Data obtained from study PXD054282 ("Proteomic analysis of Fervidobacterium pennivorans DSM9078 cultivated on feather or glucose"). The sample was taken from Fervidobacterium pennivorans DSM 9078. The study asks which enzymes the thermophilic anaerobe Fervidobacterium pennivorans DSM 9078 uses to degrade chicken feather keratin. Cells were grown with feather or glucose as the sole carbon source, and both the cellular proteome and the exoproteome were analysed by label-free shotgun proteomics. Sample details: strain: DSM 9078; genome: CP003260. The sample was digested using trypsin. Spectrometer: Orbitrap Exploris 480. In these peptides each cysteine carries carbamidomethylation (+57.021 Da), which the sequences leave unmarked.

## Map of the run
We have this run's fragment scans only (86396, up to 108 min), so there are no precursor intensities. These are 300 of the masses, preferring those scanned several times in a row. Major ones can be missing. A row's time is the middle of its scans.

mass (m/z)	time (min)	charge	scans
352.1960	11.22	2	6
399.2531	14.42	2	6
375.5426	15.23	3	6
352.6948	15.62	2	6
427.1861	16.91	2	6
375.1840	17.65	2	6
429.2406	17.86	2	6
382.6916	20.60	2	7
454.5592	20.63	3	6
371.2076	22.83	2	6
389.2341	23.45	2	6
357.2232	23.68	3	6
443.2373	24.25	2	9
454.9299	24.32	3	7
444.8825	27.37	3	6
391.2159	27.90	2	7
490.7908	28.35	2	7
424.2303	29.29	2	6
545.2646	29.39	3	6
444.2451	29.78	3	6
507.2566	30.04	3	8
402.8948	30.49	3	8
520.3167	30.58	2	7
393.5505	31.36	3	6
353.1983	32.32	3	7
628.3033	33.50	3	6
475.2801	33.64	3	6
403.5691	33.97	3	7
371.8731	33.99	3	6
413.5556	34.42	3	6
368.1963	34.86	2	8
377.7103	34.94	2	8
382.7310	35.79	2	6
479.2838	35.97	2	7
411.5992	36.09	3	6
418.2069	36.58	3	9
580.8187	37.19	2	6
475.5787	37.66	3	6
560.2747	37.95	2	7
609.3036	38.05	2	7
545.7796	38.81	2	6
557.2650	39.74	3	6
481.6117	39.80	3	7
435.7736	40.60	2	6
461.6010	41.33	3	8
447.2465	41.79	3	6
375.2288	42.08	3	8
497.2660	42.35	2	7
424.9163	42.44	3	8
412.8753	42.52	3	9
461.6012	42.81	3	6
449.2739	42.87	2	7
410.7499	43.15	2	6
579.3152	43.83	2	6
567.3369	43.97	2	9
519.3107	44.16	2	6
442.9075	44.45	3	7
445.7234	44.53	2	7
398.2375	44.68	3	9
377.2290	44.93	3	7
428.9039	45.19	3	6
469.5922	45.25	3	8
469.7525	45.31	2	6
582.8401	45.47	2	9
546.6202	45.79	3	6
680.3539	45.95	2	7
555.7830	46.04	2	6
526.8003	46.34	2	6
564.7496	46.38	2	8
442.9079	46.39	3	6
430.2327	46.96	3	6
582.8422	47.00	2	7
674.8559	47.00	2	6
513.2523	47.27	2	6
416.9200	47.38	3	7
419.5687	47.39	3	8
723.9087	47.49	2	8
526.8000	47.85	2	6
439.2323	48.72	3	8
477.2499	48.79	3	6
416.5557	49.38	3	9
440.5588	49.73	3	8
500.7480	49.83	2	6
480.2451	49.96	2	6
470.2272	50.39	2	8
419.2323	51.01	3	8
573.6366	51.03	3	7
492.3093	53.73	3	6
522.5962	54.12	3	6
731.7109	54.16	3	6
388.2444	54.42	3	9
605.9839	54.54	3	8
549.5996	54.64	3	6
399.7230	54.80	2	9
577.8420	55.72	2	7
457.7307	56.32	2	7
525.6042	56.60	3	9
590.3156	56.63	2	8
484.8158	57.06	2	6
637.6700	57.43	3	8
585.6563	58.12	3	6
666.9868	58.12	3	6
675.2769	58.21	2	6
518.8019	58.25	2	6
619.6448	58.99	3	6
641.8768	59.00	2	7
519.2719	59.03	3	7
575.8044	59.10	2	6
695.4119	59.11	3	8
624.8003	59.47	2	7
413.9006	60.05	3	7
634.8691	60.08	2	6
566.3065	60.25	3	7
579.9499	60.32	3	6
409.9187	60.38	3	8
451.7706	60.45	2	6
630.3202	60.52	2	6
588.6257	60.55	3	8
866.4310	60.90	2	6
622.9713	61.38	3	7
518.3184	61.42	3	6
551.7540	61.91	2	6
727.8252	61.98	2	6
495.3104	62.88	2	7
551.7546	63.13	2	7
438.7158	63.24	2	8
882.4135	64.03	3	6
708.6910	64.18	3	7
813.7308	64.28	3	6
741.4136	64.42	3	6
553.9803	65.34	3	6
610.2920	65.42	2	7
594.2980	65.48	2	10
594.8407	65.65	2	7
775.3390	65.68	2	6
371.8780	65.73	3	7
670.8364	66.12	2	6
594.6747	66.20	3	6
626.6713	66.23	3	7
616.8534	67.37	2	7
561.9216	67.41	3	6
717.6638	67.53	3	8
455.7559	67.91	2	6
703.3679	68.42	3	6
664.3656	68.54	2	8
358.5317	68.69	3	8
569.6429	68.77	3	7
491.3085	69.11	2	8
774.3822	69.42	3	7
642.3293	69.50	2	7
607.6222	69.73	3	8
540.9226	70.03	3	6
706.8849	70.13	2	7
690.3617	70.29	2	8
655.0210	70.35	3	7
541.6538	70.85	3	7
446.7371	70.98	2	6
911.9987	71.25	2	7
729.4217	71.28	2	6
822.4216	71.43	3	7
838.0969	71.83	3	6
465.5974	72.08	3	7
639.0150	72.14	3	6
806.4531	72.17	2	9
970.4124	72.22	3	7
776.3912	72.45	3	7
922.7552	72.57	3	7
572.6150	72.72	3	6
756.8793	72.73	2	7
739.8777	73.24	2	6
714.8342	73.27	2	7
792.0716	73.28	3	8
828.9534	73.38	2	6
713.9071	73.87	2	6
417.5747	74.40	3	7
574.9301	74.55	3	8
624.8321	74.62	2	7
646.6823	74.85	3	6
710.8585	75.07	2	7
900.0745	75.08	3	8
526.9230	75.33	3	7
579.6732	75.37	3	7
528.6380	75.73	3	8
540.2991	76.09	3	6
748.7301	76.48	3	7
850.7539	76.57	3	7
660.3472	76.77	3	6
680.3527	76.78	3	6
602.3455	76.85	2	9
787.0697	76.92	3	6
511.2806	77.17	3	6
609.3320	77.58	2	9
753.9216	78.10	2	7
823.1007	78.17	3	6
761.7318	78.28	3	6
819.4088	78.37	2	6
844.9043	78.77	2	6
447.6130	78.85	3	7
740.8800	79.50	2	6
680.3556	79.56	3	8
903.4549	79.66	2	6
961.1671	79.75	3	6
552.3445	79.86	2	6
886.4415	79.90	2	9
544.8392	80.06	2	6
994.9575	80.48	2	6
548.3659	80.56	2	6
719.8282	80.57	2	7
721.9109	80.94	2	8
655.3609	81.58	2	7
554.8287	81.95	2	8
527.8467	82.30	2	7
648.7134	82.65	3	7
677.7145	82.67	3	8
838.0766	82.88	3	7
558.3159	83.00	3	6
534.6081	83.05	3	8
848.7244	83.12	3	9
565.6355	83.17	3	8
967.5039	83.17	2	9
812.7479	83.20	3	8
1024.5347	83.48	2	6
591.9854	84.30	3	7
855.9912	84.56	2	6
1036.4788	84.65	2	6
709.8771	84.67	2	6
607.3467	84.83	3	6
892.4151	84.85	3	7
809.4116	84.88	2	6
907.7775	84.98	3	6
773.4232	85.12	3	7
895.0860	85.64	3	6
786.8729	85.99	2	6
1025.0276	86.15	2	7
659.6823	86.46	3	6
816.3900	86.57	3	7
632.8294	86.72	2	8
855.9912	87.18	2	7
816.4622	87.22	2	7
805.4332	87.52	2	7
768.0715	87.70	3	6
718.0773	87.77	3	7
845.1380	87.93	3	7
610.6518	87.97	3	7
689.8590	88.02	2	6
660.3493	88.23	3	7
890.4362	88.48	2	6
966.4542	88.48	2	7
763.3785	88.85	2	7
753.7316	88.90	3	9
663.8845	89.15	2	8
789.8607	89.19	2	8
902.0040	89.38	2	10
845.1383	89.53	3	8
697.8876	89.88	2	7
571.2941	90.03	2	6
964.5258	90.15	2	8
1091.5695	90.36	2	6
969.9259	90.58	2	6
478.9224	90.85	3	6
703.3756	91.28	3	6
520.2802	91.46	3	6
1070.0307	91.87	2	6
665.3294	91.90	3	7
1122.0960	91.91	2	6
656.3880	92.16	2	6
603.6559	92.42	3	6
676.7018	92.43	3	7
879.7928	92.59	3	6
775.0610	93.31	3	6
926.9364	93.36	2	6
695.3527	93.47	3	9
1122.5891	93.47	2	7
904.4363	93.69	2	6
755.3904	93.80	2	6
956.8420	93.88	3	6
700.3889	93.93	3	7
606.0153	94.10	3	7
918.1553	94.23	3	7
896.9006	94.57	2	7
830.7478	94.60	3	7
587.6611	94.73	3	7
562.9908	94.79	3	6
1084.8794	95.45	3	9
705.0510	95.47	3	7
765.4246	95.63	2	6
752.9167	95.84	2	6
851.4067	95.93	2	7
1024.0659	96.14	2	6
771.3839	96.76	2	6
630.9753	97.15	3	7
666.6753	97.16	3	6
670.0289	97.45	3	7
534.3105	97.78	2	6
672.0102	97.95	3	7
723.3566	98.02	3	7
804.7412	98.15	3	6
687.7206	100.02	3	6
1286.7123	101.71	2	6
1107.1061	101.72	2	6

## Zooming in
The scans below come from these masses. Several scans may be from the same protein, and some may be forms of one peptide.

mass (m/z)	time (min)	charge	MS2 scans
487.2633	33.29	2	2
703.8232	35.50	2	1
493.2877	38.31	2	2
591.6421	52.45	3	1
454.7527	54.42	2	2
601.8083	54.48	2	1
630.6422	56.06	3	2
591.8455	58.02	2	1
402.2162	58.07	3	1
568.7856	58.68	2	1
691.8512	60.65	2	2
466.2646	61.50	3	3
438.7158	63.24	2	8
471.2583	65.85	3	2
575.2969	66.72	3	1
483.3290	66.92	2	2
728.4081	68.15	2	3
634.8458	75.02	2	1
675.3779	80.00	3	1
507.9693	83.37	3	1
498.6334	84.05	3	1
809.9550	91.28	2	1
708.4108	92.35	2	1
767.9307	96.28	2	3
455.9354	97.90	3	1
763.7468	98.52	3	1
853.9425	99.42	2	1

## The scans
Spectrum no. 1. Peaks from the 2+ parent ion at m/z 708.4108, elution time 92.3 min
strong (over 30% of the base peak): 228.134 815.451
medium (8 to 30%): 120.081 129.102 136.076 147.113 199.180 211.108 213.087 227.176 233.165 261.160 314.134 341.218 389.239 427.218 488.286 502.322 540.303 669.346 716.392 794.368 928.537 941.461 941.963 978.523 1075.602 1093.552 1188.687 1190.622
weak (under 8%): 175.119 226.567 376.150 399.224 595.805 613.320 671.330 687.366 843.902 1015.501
Call: VQIFIPTDILEK
Estimated confidence: almost certain
From: Probable cell division protein WhiA (whiA, H9UDE8)
Matched peaks: y1 at 147.113 | y3 at 389.239 | y4 at 502.322 | y7 at 815.451 | y8 at 928.537 | y9 at 1075.602 | y10 at 1188.687 | b2 at 228.134 | b3 at 341.218 | b4 at 488.286 | y1-H2O at 129.102 | y7-H2O 2+ at 399.224 | b2-NH3 at 211.108 | int(IL-CO) at 199.180 | int(IL) at 227.176 | int(IF-CO) at 233.165 | int(IF) at 261.160 | int(PTD) at 314.134 | int(IPTD) at 427.218 | int(PTDIL) at 540.303 | int(PTDILE) at 669.346 | imm. F at 120.081

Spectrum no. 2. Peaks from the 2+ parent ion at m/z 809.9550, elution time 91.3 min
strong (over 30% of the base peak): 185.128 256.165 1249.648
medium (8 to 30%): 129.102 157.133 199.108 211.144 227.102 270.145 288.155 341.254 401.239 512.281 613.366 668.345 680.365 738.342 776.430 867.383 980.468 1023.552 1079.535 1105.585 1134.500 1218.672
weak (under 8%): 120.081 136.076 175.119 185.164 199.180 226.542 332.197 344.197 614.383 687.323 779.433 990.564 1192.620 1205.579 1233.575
Call: SSLIIDTLYPAIANK
Estimated confidence: almost certain
From: UvrABC system protein A (uvrA, H9U9L4)
Matched peaks: y6 at 613.366 | y7 at 776.430 | y9 at 990.564 | y10 at 1105.585 | y11 at 1218.672 | b3 at 288.155 | b4 at 401.239 | y1-H2O at 129.102 | b3-H2O at 270.145 | imm. Y at 136.076
Probably mixed in: GRDGFVMGEGAGVLVLESEEFAR [z=3] - y1 at 175.119 | y6 at 738.342 | y7 at 867.383 | y8 at 980.468 | y9 at 1079.535 | b12 at 1134.500 | y10 at 1192.620 | b13 at 1233.575

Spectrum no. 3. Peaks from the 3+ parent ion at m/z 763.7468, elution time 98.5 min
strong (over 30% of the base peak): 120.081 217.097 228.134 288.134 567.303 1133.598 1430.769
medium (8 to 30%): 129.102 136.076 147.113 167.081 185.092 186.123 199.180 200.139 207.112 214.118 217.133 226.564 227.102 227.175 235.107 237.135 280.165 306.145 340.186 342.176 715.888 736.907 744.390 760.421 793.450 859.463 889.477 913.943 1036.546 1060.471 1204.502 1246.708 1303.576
Call: FSALNINVPSIPFEELKGWK
Estimated confidence: highly likely
From: 5'-nucleotidase SurE (surE, H9UBC9)
Matched peaks: y1 at 147.113 | y7 at 889.477 | y8 at 1036.546 | y9 at 1133.598 | y9 2+ at 567.303 | y12 at 1430.769 | y12 2+ at 715.888 | b2 at 235.107 | b3 at 306.145 | b8 at 859.463 | y1-H2O at 129.102 | b2-H2O at 217.097 | b3-H2O at 288.134 | a2 at 207.112 | int(PS-H2O) at 167.081 | int(PS) at 185.092 | int(KG) at 186.123 | int(LN-CO) at 200.139 | int(NV) at 214.118 | int(LN) at 228.134 | int(NIN) at 342.176 | int(PFEELK) at 744.390 | imm. F at 120.081

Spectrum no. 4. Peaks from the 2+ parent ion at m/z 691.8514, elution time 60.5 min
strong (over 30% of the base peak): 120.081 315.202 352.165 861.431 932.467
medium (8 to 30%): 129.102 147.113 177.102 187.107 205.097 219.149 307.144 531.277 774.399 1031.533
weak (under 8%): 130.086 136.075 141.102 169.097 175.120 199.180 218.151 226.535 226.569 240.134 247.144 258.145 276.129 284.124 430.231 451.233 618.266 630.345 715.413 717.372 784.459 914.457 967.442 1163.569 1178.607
Call: GFFVASGSVTDPAK
Estimated confidence: almost certain
From: Probable cell division protein WhiA (whiA, H9UDE8)
Matched peaks: y1 at 147.113 | y2 at 218.151 | y3 at 315.202 | y4 at 430.231 | y5 at 531.277 | y6 at 630.345 | y7 at 717.372 | y8 at 774.399 | y9 at 861.431 | y10 at 932.467 | y11 at 1031.533 | y12 at 1178.607 | b2 at 205.097 | b3 at 352.165 | b4 at 451.233 | y1-H2O at 129.102 | y1-NH3 at 130.086 | y10-H2O at 914.457 | a2 at 177.102 | int(PA-CO) at 141.102 | int(PA) at 169.097 | int(SV) at 187.107 | int(FV-CO) at 219.149 | int(VAS-H2O) at 240.134 | int(FV) at 247.144 | int(VAS) at 258.145 | int(DPA) at 284.124 | imm. F at 120.081

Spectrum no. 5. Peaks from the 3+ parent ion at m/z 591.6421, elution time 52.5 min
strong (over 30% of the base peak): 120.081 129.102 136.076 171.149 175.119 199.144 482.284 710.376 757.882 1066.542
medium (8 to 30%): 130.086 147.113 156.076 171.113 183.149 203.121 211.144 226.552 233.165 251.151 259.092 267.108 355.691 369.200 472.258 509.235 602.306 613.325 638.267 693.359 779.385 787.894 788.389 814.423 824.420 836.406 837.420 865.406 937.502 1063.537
Call: none found

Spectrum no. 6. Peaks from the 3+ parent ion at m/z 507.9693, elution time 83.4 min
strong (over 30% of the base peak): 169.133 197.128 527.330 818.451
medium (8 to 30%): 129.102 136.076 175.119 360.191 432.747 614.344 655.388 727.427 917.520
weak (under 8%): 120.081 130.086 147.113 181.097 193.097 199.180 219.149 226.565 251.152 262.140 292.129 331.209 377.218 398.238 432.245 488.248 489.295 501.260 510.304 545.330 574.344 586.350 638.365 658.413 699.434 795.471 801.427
Call: RVMNLLHLLGIDK
Estimated confidence: almost certain
From: Probable cell division protein WhiA (whiA, H9UDE8)
Matched peaks: y1 at 147.113 | y2 at 262.140 | y4 at 432.245 | y5 at 545.330 | y6 at 658.413 | y7 at 795.471 | y7 2+ at 398.238 | b4 at 501.260 | b5 at 614.344 | b6 at 727.427 | b7 2+ at 432.747 | b10 2+ at 574.344 | y1-H2O at 129.102 | y1-NH3 at 130.086 | b2-NH3 2+ at 120.081 | a5 at 586.350 | a6 at 699.434

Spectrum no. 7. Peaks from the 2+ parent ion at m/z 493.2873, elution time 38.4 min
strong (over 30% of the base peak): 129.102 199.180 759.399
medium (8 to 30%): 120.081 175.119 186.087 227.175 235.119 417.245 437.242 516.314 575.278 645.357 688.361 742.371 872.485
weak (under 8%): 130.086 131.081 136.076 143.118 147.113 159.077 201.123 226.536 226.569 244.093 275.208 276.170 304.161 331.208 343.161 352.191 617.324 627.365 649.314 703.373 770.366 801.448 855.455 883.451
Call: IINEVIER
Estimated confidence: almost certain
From: Probable cell division protein WhiA (whiA, H9UDE8)
Matched peaks: y1 at 175.119 | y2 at 304.161 | y3 at 417.245 | y4 at 516.314 | y5 at 645.357 | y6 at 759.399 | y7 at 872.485 | b2 at 227.175 | y6-NH3 at 742.371 | y7-NH3 at 855.455 | a2 at 199.180 | int(NE) at 244.093 | int(NEV) at 343.161

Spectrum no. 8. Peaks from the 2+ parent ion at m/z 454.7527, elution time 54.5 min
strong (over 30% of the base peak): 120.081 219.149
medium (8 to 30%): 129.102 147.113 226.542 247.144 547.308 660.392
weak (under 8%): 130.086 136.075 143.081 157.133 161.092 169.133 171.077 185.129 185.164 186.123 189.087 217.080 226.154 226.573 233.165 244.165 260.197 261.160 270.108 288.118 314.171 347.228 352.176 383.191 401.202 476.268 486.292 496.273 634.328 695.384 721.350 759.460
Call: no reliable match
Some peaks fit a peptide that may have been co-isolated: FVLAESIK [z=2] - y1 at 147.113 | b2 at 247.144 | y2 at 260.197 | y3 at 347.228 | y4 at 476.268 | y5 at 547.308 | y6 at 660.392 | y7 at 759.460

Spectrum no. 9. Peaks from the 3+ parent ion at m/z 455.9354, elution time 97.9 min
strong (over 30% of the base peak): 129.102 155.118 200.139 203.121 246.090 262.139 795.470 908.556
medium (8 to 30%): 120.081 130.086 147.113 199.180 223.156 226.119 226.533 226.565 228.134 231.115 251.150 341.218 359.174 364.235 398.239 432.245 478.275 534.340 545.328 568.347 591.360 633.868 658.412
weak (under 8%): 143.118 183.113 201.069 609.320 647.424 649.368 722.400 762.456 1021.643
Relative to scan 6, this peptide measures about 156.10 Da lighter. The peaks in common include that scan's y1, y2, y4, y5, y6, y7 and y7 2+.
Call: VMNLLHLLGIDK
Estimated confidence: almost certain
From: Probable cell division protein WhiA (whiA, H9UDE8)
Matched peaks: y1 at 147.113 | y2 at 262.139 | y4 at 432.245 | y5 at 545.328 | y6 at 658.412 | y7 at 795.470 | y7 2+ at 398.239 | y8 at 908.556 | y9 at 1021.643 | y9 3+ at 341.218 | y10 2+ at 568.347 | y11 2+ at 633.868 | b2 at 231.115 | y1-H2O at 129.102 | y1-NH3 at 130.086 | a2 at 203.121 | int(NL-CO) at 200.139 | int(LH-CO) at 223.156 | int(NL) at 228.134 | int(MN) at 246.090 | int(LH) at 251.150 | int(MNL) at 359.174 | int(LLH) at 364.235 | int(NLLH) at 478.275

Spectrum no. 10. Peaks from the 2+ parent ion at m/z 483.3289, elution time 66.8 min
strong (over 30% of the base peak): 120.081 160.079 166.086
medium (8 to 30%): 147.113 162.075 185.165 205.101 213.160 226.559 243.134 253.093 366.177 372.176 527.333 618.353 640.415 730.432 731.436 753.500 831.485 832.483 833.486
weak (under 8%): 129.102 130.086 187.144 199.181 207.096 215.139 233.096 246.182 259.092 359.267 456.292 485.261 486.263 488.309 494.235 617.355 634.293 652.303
Call: VIILAPIAR
Estimated confidence: highly likely
From: UvrABC system protein A (uvrA, H9U9L4)
Matched peaks: y4 at 456.292 | y5 at 527.333 | y6 at 640.415 | y7 at 753.500 | b2 at 213.160 | a2 at 185.165
Probably mixed in: MTLEELVK [z=2] - y1 at 147.113 | b2 at 233.096 | y2 at 246.182 | y3 at 359.267 | y4 at 488.309 | y5 at 617.355 | y6 at 730.432 | y7 at 831.485

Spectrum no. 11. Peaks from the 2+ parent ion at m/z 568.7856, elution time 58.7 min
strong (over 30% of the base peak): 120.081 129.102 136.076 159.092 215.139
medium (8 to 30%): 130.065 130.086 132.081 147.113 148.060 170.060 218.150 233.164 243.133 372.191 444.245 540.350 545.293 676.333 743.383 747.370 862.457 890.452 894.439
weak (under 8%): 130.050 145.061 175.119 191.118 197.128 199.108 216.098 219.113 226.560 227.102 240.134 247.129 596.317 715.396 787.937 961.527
Call: ELFAMTPEAK
Estimated confidence: almost certain
From: UvrABC system protein A (uvrA, H9U9L4)
Matched peaks: y1 at 147.113 | y2 at 218.150 | y4 at 444.245 | y5 at 545.293 | y6 at 676.333 | y7 at 747.370 | y8 at 894.439 | b2 at 243.133 | y1-H2O at 129.102 | y1-NH3 at 130.086 | b3-H2O at 372.191 | a2 at 215.139 | int(FA-CO) at 191.118 | int(TP) at 199.108 | int(FA) at 219.113 | int(PE) at 227.102 | imm. F at 120.081

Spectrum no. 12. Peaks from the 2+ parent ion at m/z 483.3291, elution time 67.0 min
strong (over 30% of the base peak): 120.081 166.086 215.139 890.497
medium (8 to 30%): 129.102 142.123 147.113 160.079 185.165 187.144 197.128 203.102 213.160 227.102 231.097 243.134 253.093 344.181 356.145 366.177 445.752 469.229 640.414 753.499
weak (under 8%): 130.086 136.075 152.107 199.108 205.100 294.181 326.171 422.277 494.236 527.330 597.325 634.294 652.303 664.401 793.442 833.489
Same precursor as scan 10 and at about the same time. Recurring here: that scan's b2, y5, y6 and y7.
Call: VIILAPIAR
Estimated confidence: highly likely
From: UvrABC system protein A (uvrA, H9U9L4)
Matched peaks: y5 at 527.330 | y6 at 640.414 | y7 at 753.499 | b2 at 213.160 | a2 at 185.165
Probably mixed in: LTELVPEELKFK [z=3] - y1 at 147.113 | b2 at 215.139 | y2 at 294.181 | b3 at 344.181 | y3 at 422.277 | y5 at 664.401 | y6 at 793.442 | y7 at 890.497

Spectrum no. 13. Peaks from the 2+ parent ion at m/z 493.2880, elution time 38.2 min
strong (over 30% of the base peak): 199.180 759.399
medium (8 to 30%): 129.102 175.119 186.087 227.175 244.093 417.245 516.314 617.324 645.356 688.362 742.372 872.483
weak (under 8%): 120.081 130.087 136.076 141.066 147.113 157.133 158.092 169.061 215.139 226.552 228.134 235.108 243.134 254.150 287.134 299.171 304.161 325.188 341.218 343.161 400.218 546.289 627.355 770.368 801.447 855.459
The same precursor as scan 7 and at about the same time. The peaks in common include that scan's b2, y1, y2, y3, y4, y5, y6 and y7.
Call: IINEVIER
Estimated confidence: almost certain
From: Probable cell division protein WhiA (whiA, H9UDE8)
Matched peaks: y1 at 175.119 | y2 at 304.161 | y3 at 417.245 | y4 at 516.314 | y5 at 645.356 | y6 at 759.399 | y7 at 872.483 | b2 at 227.175 | b3 at 341.218 | y1-NH3 at 158.092 | y2-NH3 at 287.134 | y3-NH3 at 400.218 | y6-NH3 at 742.372 | y7-NH3 at 855.459 | a2 at 199.180 | int(IE-CO) at 215.139 | int(IN) at 228.134 | int(IE) at 243.134 | int(NE) at 244.093 | int(NEV) at 343.161

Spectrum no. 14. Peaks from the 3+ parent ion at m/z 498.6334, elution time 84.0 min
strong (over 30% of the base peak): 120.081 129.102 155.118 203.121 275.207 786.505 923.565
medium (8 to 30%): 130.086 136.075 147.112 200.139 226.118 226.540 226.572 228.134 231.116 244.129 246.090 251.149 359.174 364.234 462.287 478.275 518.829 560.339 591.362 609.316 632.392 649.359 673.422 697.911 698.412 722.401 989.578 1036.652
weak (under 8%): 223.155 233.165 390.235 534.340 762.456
Relative to scan 9, the neutral mass is about 128.09 Da heavier. The peaks in common include that scan's b2 and y1. Moved by the same mass: scan 9's y2 to 390.235 (y3 here), y4 to 560.339 (y5 here), y5 to 673.422 (y6 here), y6 to 786.505 (y7 here), y7 to 923.565 (y8 here).
Call: VMNLLHLLGIDKK
Estimated confidence: almost certain
From: Probable cell division protein WhiA (whiA, H9UDE8)
Matched peaks: y1 at 147.112 | y2 at 275.207 | y3 at 390.235 | y5 at 560.339 | y6 at 673.422 | y7 at 786.505 | y8 at 923.565 | y8 2+ at 462.287 | y9 at 1036.652 | y9 2+ at 518.829 | y11 2+ at 632.392 | y12 2+ at 697.911 | b2 at 231.116 | y1-H2O at 129.102 | y1-NH3 at 130.086 | a2 at 203.121 | int(NL-CO) at 200.139 | int(LH-CO) at 223.155 | int(NL) at 228.134 | int(DK) at 244.129 | int(MN) at 246.090 | int(LH) at 251.149 | int(MNL) at 359.174 | int(LLH) at 364.234 | int(NLLH) at 478.275 | y12 2+ isotope at 698.412

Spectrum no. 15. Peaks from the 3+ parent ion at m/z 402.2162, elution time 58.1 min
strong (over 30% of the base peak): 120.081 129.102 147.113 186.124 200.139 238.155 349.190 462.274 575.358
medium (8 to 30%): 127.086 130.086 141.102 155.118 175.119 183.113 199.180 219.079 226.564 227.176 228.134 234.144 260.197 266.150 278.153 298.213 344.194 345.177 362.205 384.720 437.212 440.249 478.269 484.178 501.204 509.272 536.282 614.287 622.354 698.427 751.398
Call: DNDRLISMLK
Estimated confidence: almost certain
From: UvrABC system protein A (uvrA, H9U9L4)
Matched peaks: y1 at 147.113 | y2 at 260.197 | y4 at 478.269 | b4 at 501.204 | b5 at 614.287 | y1-H2O at 129.102 | y1-NH3 at 130.086 | b4-NH3 at 484.178
Probably mixed in: NVLKELFQSK [z=3] - y2 at 234.144 | y3 at 362.205 | y4 at 509.272 | y5 at 622.354 | y6 at 751.398

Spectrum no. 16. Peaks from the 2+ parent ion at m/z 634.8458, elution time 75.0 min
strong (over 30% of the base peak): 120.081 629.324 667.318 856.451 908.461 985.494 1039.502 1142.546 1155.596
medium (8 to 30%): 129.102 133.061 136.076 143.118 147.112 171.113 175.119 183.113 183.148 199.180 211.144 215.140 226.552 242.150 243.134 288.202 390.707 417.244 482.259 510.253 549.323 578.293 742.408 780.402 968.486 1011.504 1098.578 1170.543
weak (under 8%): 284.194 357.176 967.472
Call: IGLENLPDELR
Estimated confidence: almost certain
From: Probable cell division protein WhiA (whiA, H9UDE8)
Matched peaks: y1 at 175.119 | y2 at 288.202 | y3 at 417.244 | y5 at 629.324 | y6 at 742.408 | y7 at 856.451 | y8 at 985.494 | y9 at 1098.578 | y10 at 1155.596 | b2 at 171.113 | b3 at 284.194 | b5-NH3 at 510.253 | a2 at 143.118 | int(LP-CO) at 183.148 | int(LP) at 211.144 | int(LE-CO) at 215.140 | int(LE) at 243.134 | int(LEN) at 357.176

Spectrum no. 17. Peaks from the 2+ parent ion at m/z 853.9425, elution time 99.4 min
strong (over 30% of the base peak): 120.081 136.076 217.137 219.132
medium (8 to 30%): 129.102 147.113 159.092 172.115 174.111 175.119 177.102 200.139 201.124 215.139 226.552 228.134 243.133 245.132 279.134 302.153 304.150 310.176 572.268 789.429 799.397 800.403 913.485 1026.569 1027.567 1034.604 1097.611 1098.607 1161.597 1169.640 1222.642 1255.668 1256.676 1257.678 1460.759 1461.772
Call: GYDIQEVLELMGAIR
Estimated confidence: about even
From: Probable cell division protein WhiA (whiA, H9UDE8), if the peptide is right
Matched peaks: y1 at 175.119 | y7 at 789.429 | imm. Y at 136.076

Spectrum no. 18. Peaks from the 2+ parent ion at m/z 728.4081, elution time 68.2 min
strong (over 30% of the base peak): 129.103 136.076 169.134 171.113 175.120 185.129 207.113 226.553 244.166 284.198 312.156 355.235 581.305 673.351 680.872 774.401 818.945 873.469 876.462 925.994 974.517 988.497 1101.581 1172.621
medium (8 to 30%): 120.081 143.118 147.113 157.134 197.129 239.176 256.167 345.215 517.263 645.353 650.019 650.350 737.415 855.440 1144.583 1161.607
Call: no reliable match

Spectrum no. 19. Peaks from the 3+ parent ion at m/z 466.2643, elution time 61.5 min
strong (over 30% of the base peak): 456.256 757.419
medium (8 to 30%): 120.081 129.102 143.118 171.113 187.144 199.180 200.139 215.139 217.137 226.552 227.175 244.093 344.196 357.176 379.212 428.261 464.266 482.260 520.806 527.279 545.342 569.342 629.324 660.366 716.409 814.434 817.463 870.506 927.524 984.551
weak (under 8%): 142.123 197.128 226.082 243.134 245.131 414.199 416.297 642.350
Against scan 16, this peptide measures about 128.09 Da heavier. Recurring here: that scan's b2. Moved by the same mass: scan 16's y2 to 416.297 (y3 here), y3 to 545.342 (y4 here), y5 to 757.419 (y6 here), y6 to 870.506 (y7 here), y7 to 984.551 (y8 here).
Call: IGLENLPDELRK
Estimated confidence: almost certain
From: Probable cell division protein WhiA (whiA, H9UDE8)
Matched peaks: y3 at 416.297 | y4 at 545.342 | y5 at 660.366 | y6 at 757.419 | y6 2+ at 379.212 | y7 at 870.506 | y8 at 984.551 | y11 2+ at 642.350 | b2 at 171.113 | b5 at 527.279 | y1-H2O at 129.102 | y3-NH3 2+ at 200.139 | a2 at 143.118 | int(LEN) at 357.176 | int(GLEN) at 414.199

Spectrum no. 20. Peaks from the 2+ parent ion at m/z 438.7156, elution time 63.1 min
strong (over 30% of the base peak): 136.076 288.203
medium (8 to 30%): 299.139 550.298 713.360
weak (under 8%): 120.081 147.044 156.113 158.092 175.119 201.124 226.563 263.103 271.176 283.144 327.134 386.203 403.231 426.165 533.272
Call: unidentified

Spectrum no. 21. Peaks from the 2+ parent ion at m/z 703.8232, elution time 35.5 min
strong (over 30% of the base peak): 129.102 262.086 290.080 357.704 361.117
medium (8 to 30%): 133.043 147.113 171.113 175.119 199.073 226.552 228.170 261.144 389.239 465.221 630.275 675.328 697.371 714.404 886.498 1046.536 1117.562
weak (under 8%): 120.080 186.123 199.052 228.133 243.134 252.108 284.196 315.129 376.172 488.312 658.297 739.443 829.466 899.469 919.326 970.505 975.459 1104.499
Call: CEACGGQGVVKIE
Estimated confidence: almost certain
From: UvrABC system protein A (uvrA, H9U9L4)
Matched peaks: y2 at 261.144 | y3 at 389.239 | y4 at 488.312 | y8 at 829.466 | y9 at 886.498 | y10 at 1046.536 | y11 at 1117.562 | b2 at 290.080 | b3 at 361.117 | b9 at 919.326 | y2-H2O at 243.134 | a1 at 133.043 | a2 at 262.086

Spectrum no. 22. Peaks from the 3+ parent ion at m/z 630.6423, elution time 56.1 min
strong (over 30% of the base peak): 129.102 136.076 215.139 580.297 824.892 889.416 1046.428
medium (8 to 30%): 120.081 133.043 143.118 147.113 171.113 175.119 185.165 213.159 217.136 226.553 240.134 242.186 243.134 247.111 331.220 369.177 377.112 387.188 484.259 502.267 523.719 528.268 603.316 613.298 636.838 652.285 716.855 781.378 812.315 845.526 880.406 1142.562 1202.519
Call: VLYAQIGVPHCPYCGR
Estimated confidence: highly likely
From: UvrABC system protein A (uvrA, H9U9L4)
Matched peaks: y1 at 175.119 | y5 at 652.285 | y6 at 812.315 | y8 at 1046.428 | y8 2+ at 523.719 | y10 at 1202.519 | b2 at 213.159 | a2 at 185.165 | imm. C(cam) at 133.043 | imm. Y at 136.076

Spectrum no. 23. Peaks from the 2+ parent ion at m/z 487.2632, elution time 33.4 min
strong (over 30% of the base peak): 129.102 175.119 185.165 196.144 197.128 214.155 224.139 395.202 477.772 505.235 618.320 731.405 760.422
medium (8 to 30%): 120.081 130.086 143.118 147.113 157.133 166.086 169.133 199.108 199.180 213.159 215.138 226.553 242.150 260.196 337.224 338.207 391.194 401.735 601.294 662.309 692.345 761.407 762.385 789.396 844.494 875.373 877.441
Call: ALPSELSEK
Estimated confidence: more likely than not
From: UvrABC system protein A (uvrA, H9U9L4), if the peptide is right
Matched peaks: y1 at 147.113 | y6 at 692.345 | y7 at 789.396 | y7 2+ at 395.202 | y1-H2O at 129.102 | y1-NH3 at 130.086 | a2 at 157.133
Probably mixed in: QLILNSER [z=2] - y1 at 175.119 | b2 at 242.150 | y3 at 391.194 | y4 at 505.235 | y5 at 618.320 | y6 at 731.405 | y7 at 844.494

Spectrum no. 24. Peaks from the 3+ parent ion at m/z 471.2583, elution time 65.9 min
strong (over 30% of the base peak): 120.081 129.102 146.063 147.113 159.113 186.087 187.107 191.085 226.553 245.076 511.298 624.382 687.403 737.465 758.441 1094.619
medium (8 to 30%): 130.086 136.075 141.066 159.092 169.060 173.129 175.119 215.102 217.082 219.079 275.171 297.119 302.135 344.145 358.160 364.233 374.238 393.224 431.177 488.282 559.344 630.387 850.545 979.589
Call: MSVDEIIIHVQK
Estimated confidence: almost certain
From: UvrABC system protein A (uvrA, H9U9L4)
Matched peaks: y1 at 147.113 | y2 at 275.171 | y3 at 374.238 | y4 at 511.298 | y5 at 624.382 | y6 at 737.465 | y7 at 850.545 | y8 at 979.589 | y9 at 1094.619 | b2 at 219.079 | y1-H2O at 129.102 | y1-NH3 at 130.086 | a2 at 191.085 | int(SVD) at 302.135 | int(VDE) at 344.145 | int(DEI) at 358.160 | int(IIH) at 364.233 | int(SVDE) at 431.177

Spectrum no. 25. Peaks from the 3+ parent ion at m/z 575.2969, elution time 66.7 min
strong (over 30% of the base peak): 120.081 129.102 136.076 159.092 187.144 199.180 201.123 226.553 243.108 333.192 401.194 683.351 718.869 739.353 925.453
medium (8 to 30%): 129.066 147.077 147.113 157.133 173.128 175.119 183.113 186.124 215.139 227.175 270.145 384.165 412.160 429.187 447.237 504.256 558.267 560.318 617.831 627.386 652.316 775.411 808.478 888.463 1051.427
Call: SSLAMDTIFIEGQRR
Estimated confidence: highly likely
From: UvrABC system protein A (uvrA, H9U9L4)
Matched peaks: y1 at 175.119 | y9 2+ at 560.318 | y10 2+ at 617.831 | y11 2+ at 683.351 | y12 2+ at 718.869 | y13 2+ at 775.411 | y7-NH3 at 888.463 | b3-H2O at 270.145 | a2 at 147.077 | imm. F at 120.081

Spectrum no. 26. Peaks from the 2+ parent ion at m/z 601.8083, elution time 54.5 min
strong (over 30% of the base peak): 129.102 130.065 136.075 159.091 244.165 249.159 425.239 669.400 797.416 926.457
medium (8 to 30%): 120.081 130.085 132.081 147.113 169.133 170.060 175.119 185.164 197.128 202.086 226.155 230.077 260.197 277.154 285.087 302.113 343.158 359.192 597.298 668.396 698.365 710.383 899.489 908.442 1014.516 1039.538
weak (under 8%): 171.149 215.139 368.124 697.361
Call: YLESLSTYAR
Estimated confidence: almost certain
From: UvrABC system protein A (uvrA, H9U9L4)
Matched peaks: y1 at 175.119 | y5 at 597.298 | y6 at 710.383 | y7 at 797.416 | y8 at 926.457 | y9 at 1039.538 | b2 at 277.154 | y8-H2O at 908.442 | a2 at 249.159 | imm. Y at 136.075

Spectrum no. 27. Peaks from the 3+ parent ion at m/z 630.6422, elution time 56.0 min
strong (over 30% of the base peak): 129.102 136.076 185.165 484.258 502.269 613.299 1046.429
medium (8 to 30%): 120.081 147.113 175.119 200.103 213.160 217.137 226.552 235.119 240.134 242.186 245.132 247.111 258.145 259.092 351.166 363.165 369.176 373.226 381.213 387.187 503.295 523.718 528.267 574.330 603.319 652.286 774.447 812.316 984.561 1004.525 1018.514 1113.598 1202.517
Same precursor as scan 22 and at about the same time. Recurring here: that scan's b2, y1, y5, y6, y8, y8 2+ and y10.
Call: VLYAQIGVPHCPYCGR
Estimated confidence: highly likely
From: UvrABC system protein A (uvrA, H9U9L4)
Matched peaks: y1 at 175.119 | y5 at 652.286 | y6 at 812.316 | y8 at 1046.429 | y8 2+ at 523.718 | y10 at 1202.517 | b2 at 213.160 | a2 at 185.165 | int(YAQ) at 363.165 | imm. Y at 136.076

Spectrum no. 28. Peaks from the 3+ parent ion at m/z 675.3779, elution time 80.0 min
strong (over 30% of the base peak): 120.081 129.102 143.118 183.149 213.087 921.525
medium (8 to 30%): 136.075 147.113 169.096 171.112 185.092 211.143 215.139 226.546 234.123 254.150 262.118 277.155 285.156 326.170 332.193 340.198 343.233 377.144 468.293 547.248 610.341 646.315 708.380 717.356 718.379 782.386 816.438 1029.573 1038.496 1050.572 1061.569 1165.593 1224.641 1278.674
Call: LTGVIYVLDEPTIGLHQR
Estimated confidence: highly likely
From: UvrABC system protein A (uvrA, H9U9L4)
Matched peaks: y5 at 610.341 | y8 at 921.525 | y9 at 1050.572 | y10 at 1165.593 | y11 at 1278.674 | b2 at 215.139 | b3-H2O at 254.150 | imm. Y at 136.075

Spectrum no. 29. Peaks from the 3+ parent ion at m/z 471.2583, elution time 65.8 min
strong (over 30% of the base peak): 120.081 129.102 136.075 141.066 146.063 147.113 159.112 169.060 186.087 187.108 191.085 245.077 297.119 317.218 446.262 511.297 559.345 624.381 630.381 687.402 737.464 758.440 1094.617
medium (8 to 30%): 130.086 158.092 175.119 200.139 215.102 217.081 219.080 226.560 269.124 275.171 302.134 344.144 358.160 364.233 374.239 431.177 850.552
Same precursor as scan 24 and at about the same time. The peaks in common include that scan's y1, y2, y3, y4, y5, y6, y7 and y9.
Call: MSVDEIIIHVQK
Estimated confidence: almost certain
From: UvrABC system protein A (uvrA, H9U9L4)
Matched peaks: y1 at 147.113 | y2 at 275.171 | y3 at 374.239 | y4 at 511.297 | y5 at 624.381 | y6 at 737.464 | y7 at 850.552 | y9 at 1094.617 | b2 at 219.080 | y1-H2O at 129.102 | y1-NH3 at 130.086 | a2 at 191.085 | int(SVD) at 302.134 | int(VDE) at 344.144 | int(DEI) at 358.160 | int(IIH) at 364.233 | int(SVDE) at 431.177

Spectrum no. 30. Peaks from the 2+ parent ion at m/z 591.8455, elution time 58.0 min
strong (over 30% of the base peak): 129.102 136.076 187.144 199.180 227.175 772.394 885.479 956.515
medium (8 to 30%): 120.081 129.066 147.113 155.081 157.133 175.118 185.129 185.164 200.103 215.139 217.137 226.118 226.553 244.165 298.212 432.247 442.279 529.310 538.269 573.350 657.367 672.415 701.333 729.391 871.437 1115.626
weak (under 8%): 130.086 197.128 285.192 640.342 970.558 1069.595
Call: IIAIDQSPIGR
Estimated confidence: almost certain
From: UvrABC system protein A (uvrA, H9U9L4)
Matched peaks: y1 at 175.118 | y4 at 442.279 | y5 at 529.310 | y6 at 657.367 | y7 at 772.394 | y8 at 885.479 | y9 at 956.515 | y10 at 1069.595 | b2 at 227.175 | b3 at 298.212 | y6-NH3 at 640.342 | a2 at 199.180 | int(IA-CO) at 157.133 | int(IA) at 185.129
Probably mixed in: AGAIAVYPMYK [z=2] - b2 at 129.066 | y1 at 147.113 | b3 at 200.103 | y4 at 538.269 | y5 at 701.333 | y7 at 871.437

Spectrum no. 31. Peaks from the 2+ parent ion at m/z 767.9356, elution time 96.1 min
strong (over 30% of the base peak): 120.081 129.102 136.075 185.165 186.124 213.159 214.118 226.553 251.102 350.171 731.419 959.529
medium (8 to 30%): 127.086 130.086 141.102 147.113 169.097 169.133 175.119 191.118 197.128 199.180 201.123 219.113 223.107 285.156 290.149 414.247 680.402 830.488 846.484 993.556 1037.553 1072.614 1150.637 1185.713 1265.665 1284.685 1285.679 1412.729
Call: SYVLLEVGFIPAAR
Estimated confidence: almost certain
From: Probable cell division protein WhiA (whiA, H9UDE8)
Matched peaks: y1 at 175.119 | y4 at 414.247 | y7 at 731.419 | y8 at 830.488 | y9 at 959.529 | y10 at 1072.614 | b2 at 251.102 | b3 at 350.171 | a2 at 223.107 | imm. F at 120.081 | imm. Y at 136.075

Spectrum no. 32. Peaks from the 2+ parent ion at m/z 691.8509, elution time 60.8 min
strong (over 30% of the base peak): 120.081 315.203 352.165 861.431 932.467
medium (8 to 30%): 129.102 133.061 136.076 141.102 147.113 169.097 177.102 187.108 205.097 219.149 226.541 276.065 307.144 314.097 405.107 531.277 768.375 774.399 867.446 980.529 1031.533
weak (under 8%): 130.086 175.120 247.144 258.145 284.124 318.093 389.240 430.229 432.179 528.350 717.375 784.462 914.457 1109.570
The same precursor as scan 4 and at about the same time. Recurring here: that scan's y3, y4, y5, y7, y8, y9, y10 and y11.
Call: GFFVASGSVTDPAK
Estimated confidence: almost certain
From: Probable cell division protein WhiA (whiA, H9UDE8)
Matched peaks: y1 at 147.113 | y3 at 315.203 | y4 at 430.229 | y5 at 531.277 | y7 at 717.375 | y8 at 774.399 | y9 at 861.431 | y10 at 932.467 | y11 at 1031.533 | b2 at 205.097 | b3 at 352.165 | y1-H2O at 129.102 | y1-NH3 at 130.086 | y10-H2O at 914.457 | a2 at 177.102 | int(PA-CO) at 141.102 | int(PA) at 169.097 | int(SV) at 187.108 | int(FV-CO) at 219.149 | int(FV) at 247.144 | int(VAS) at 258.145 | int(DPA) at 284.124 | imm. F at 120.081
Probably mixed in: DCELVSYEIEK [z=2] - b2 at 276.065 | y3 at 389.240 | b3 at 405.107 | y6 at 768.375 | y7 at 867.446 | y8 at 980.529 | y9 at 1109.570

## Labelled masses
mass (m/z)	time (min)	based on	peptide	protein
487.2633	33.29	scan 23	ALPSELSEK (uncertain)	uvrA, if the peptide is right
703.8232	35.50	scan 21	CEACGGQGVVKIE	uvrA
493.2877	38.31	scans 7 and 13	IINEVIER	whiA
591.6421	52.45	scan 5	unassigned	-
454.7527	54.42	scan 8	unassigned	-
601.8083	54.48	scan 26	YLESLSTYAR	uvrA
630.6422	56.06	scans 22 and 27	VLYAQIGVPHCPYCGR	uvrA
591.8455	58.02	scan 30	IIAIDQSPIGR	uvrA
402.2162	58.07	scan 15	DNDRLISMLK	uvrA
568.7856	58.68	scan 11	ELFAMTPEAK	uvrA
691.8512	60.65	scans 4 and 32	GFFVASGSVTDPAK	whiA
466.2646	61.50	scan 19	IGLENLPDELRK	whiA
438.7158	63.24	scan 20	unassigned	-
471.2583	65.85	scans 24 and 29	MSVDEIIIHVQK	uvrA
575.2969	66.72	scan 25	SSLAMDTIFIEGQRR	uvrA
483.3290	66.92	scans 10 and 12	VIILAPIAR	uvrA
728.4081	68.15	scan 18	unassigned	-
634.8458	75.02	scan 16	IGLENLPDELR	whiA
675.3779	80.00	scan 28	LTGVIYVLDEPTIGLHQR	uvrA
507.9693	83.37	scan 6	RVMNLLHLLGIDK	whiA
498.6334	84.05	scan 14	VMNLLHLLGIDKK	whiA
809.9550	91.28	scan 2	SSLIIDTLYPAIANK	uvrA
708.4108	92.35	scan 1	VQIFIPTDILEK	whiA
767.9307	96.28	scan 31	SYVLLEVGFIPAAR	whiA
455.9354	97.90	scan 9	VMNLLHLLGIDK	whiA
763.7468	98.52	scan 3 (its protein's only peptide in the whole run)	FSALNINVPSIPFEELKGWK	surE (rests on one peptide)
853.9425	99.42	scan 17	GYDIQEVLELMGAIR (uncertain)	whiA, if the peptide is right

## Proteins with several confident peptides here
- Scans 1, 4, 6, 7, 9, 13, 14, 16, 19, 31 and 32: 9 peptides of Probable cell division protein WhiA (whiA, H9UDE8). These scans cover residues 45-72, 86-97, 122-135 and 236-255 of its 303 residues. Scan 17 may belong here too.
- Scans 2, 10, 11, 12, 15, 21, 22, 24, 25, 26, 27, 28, 29 and 30: 11 peptides of UvrABC system protein A (uvrA, H9U9L4). These scans cover residues 38-62, 110-125, 130-141, 148-156, 482-509, 623-637, 660-670, 688-697 and 715-727 of its 937 residues. Scan 23 may belong here too.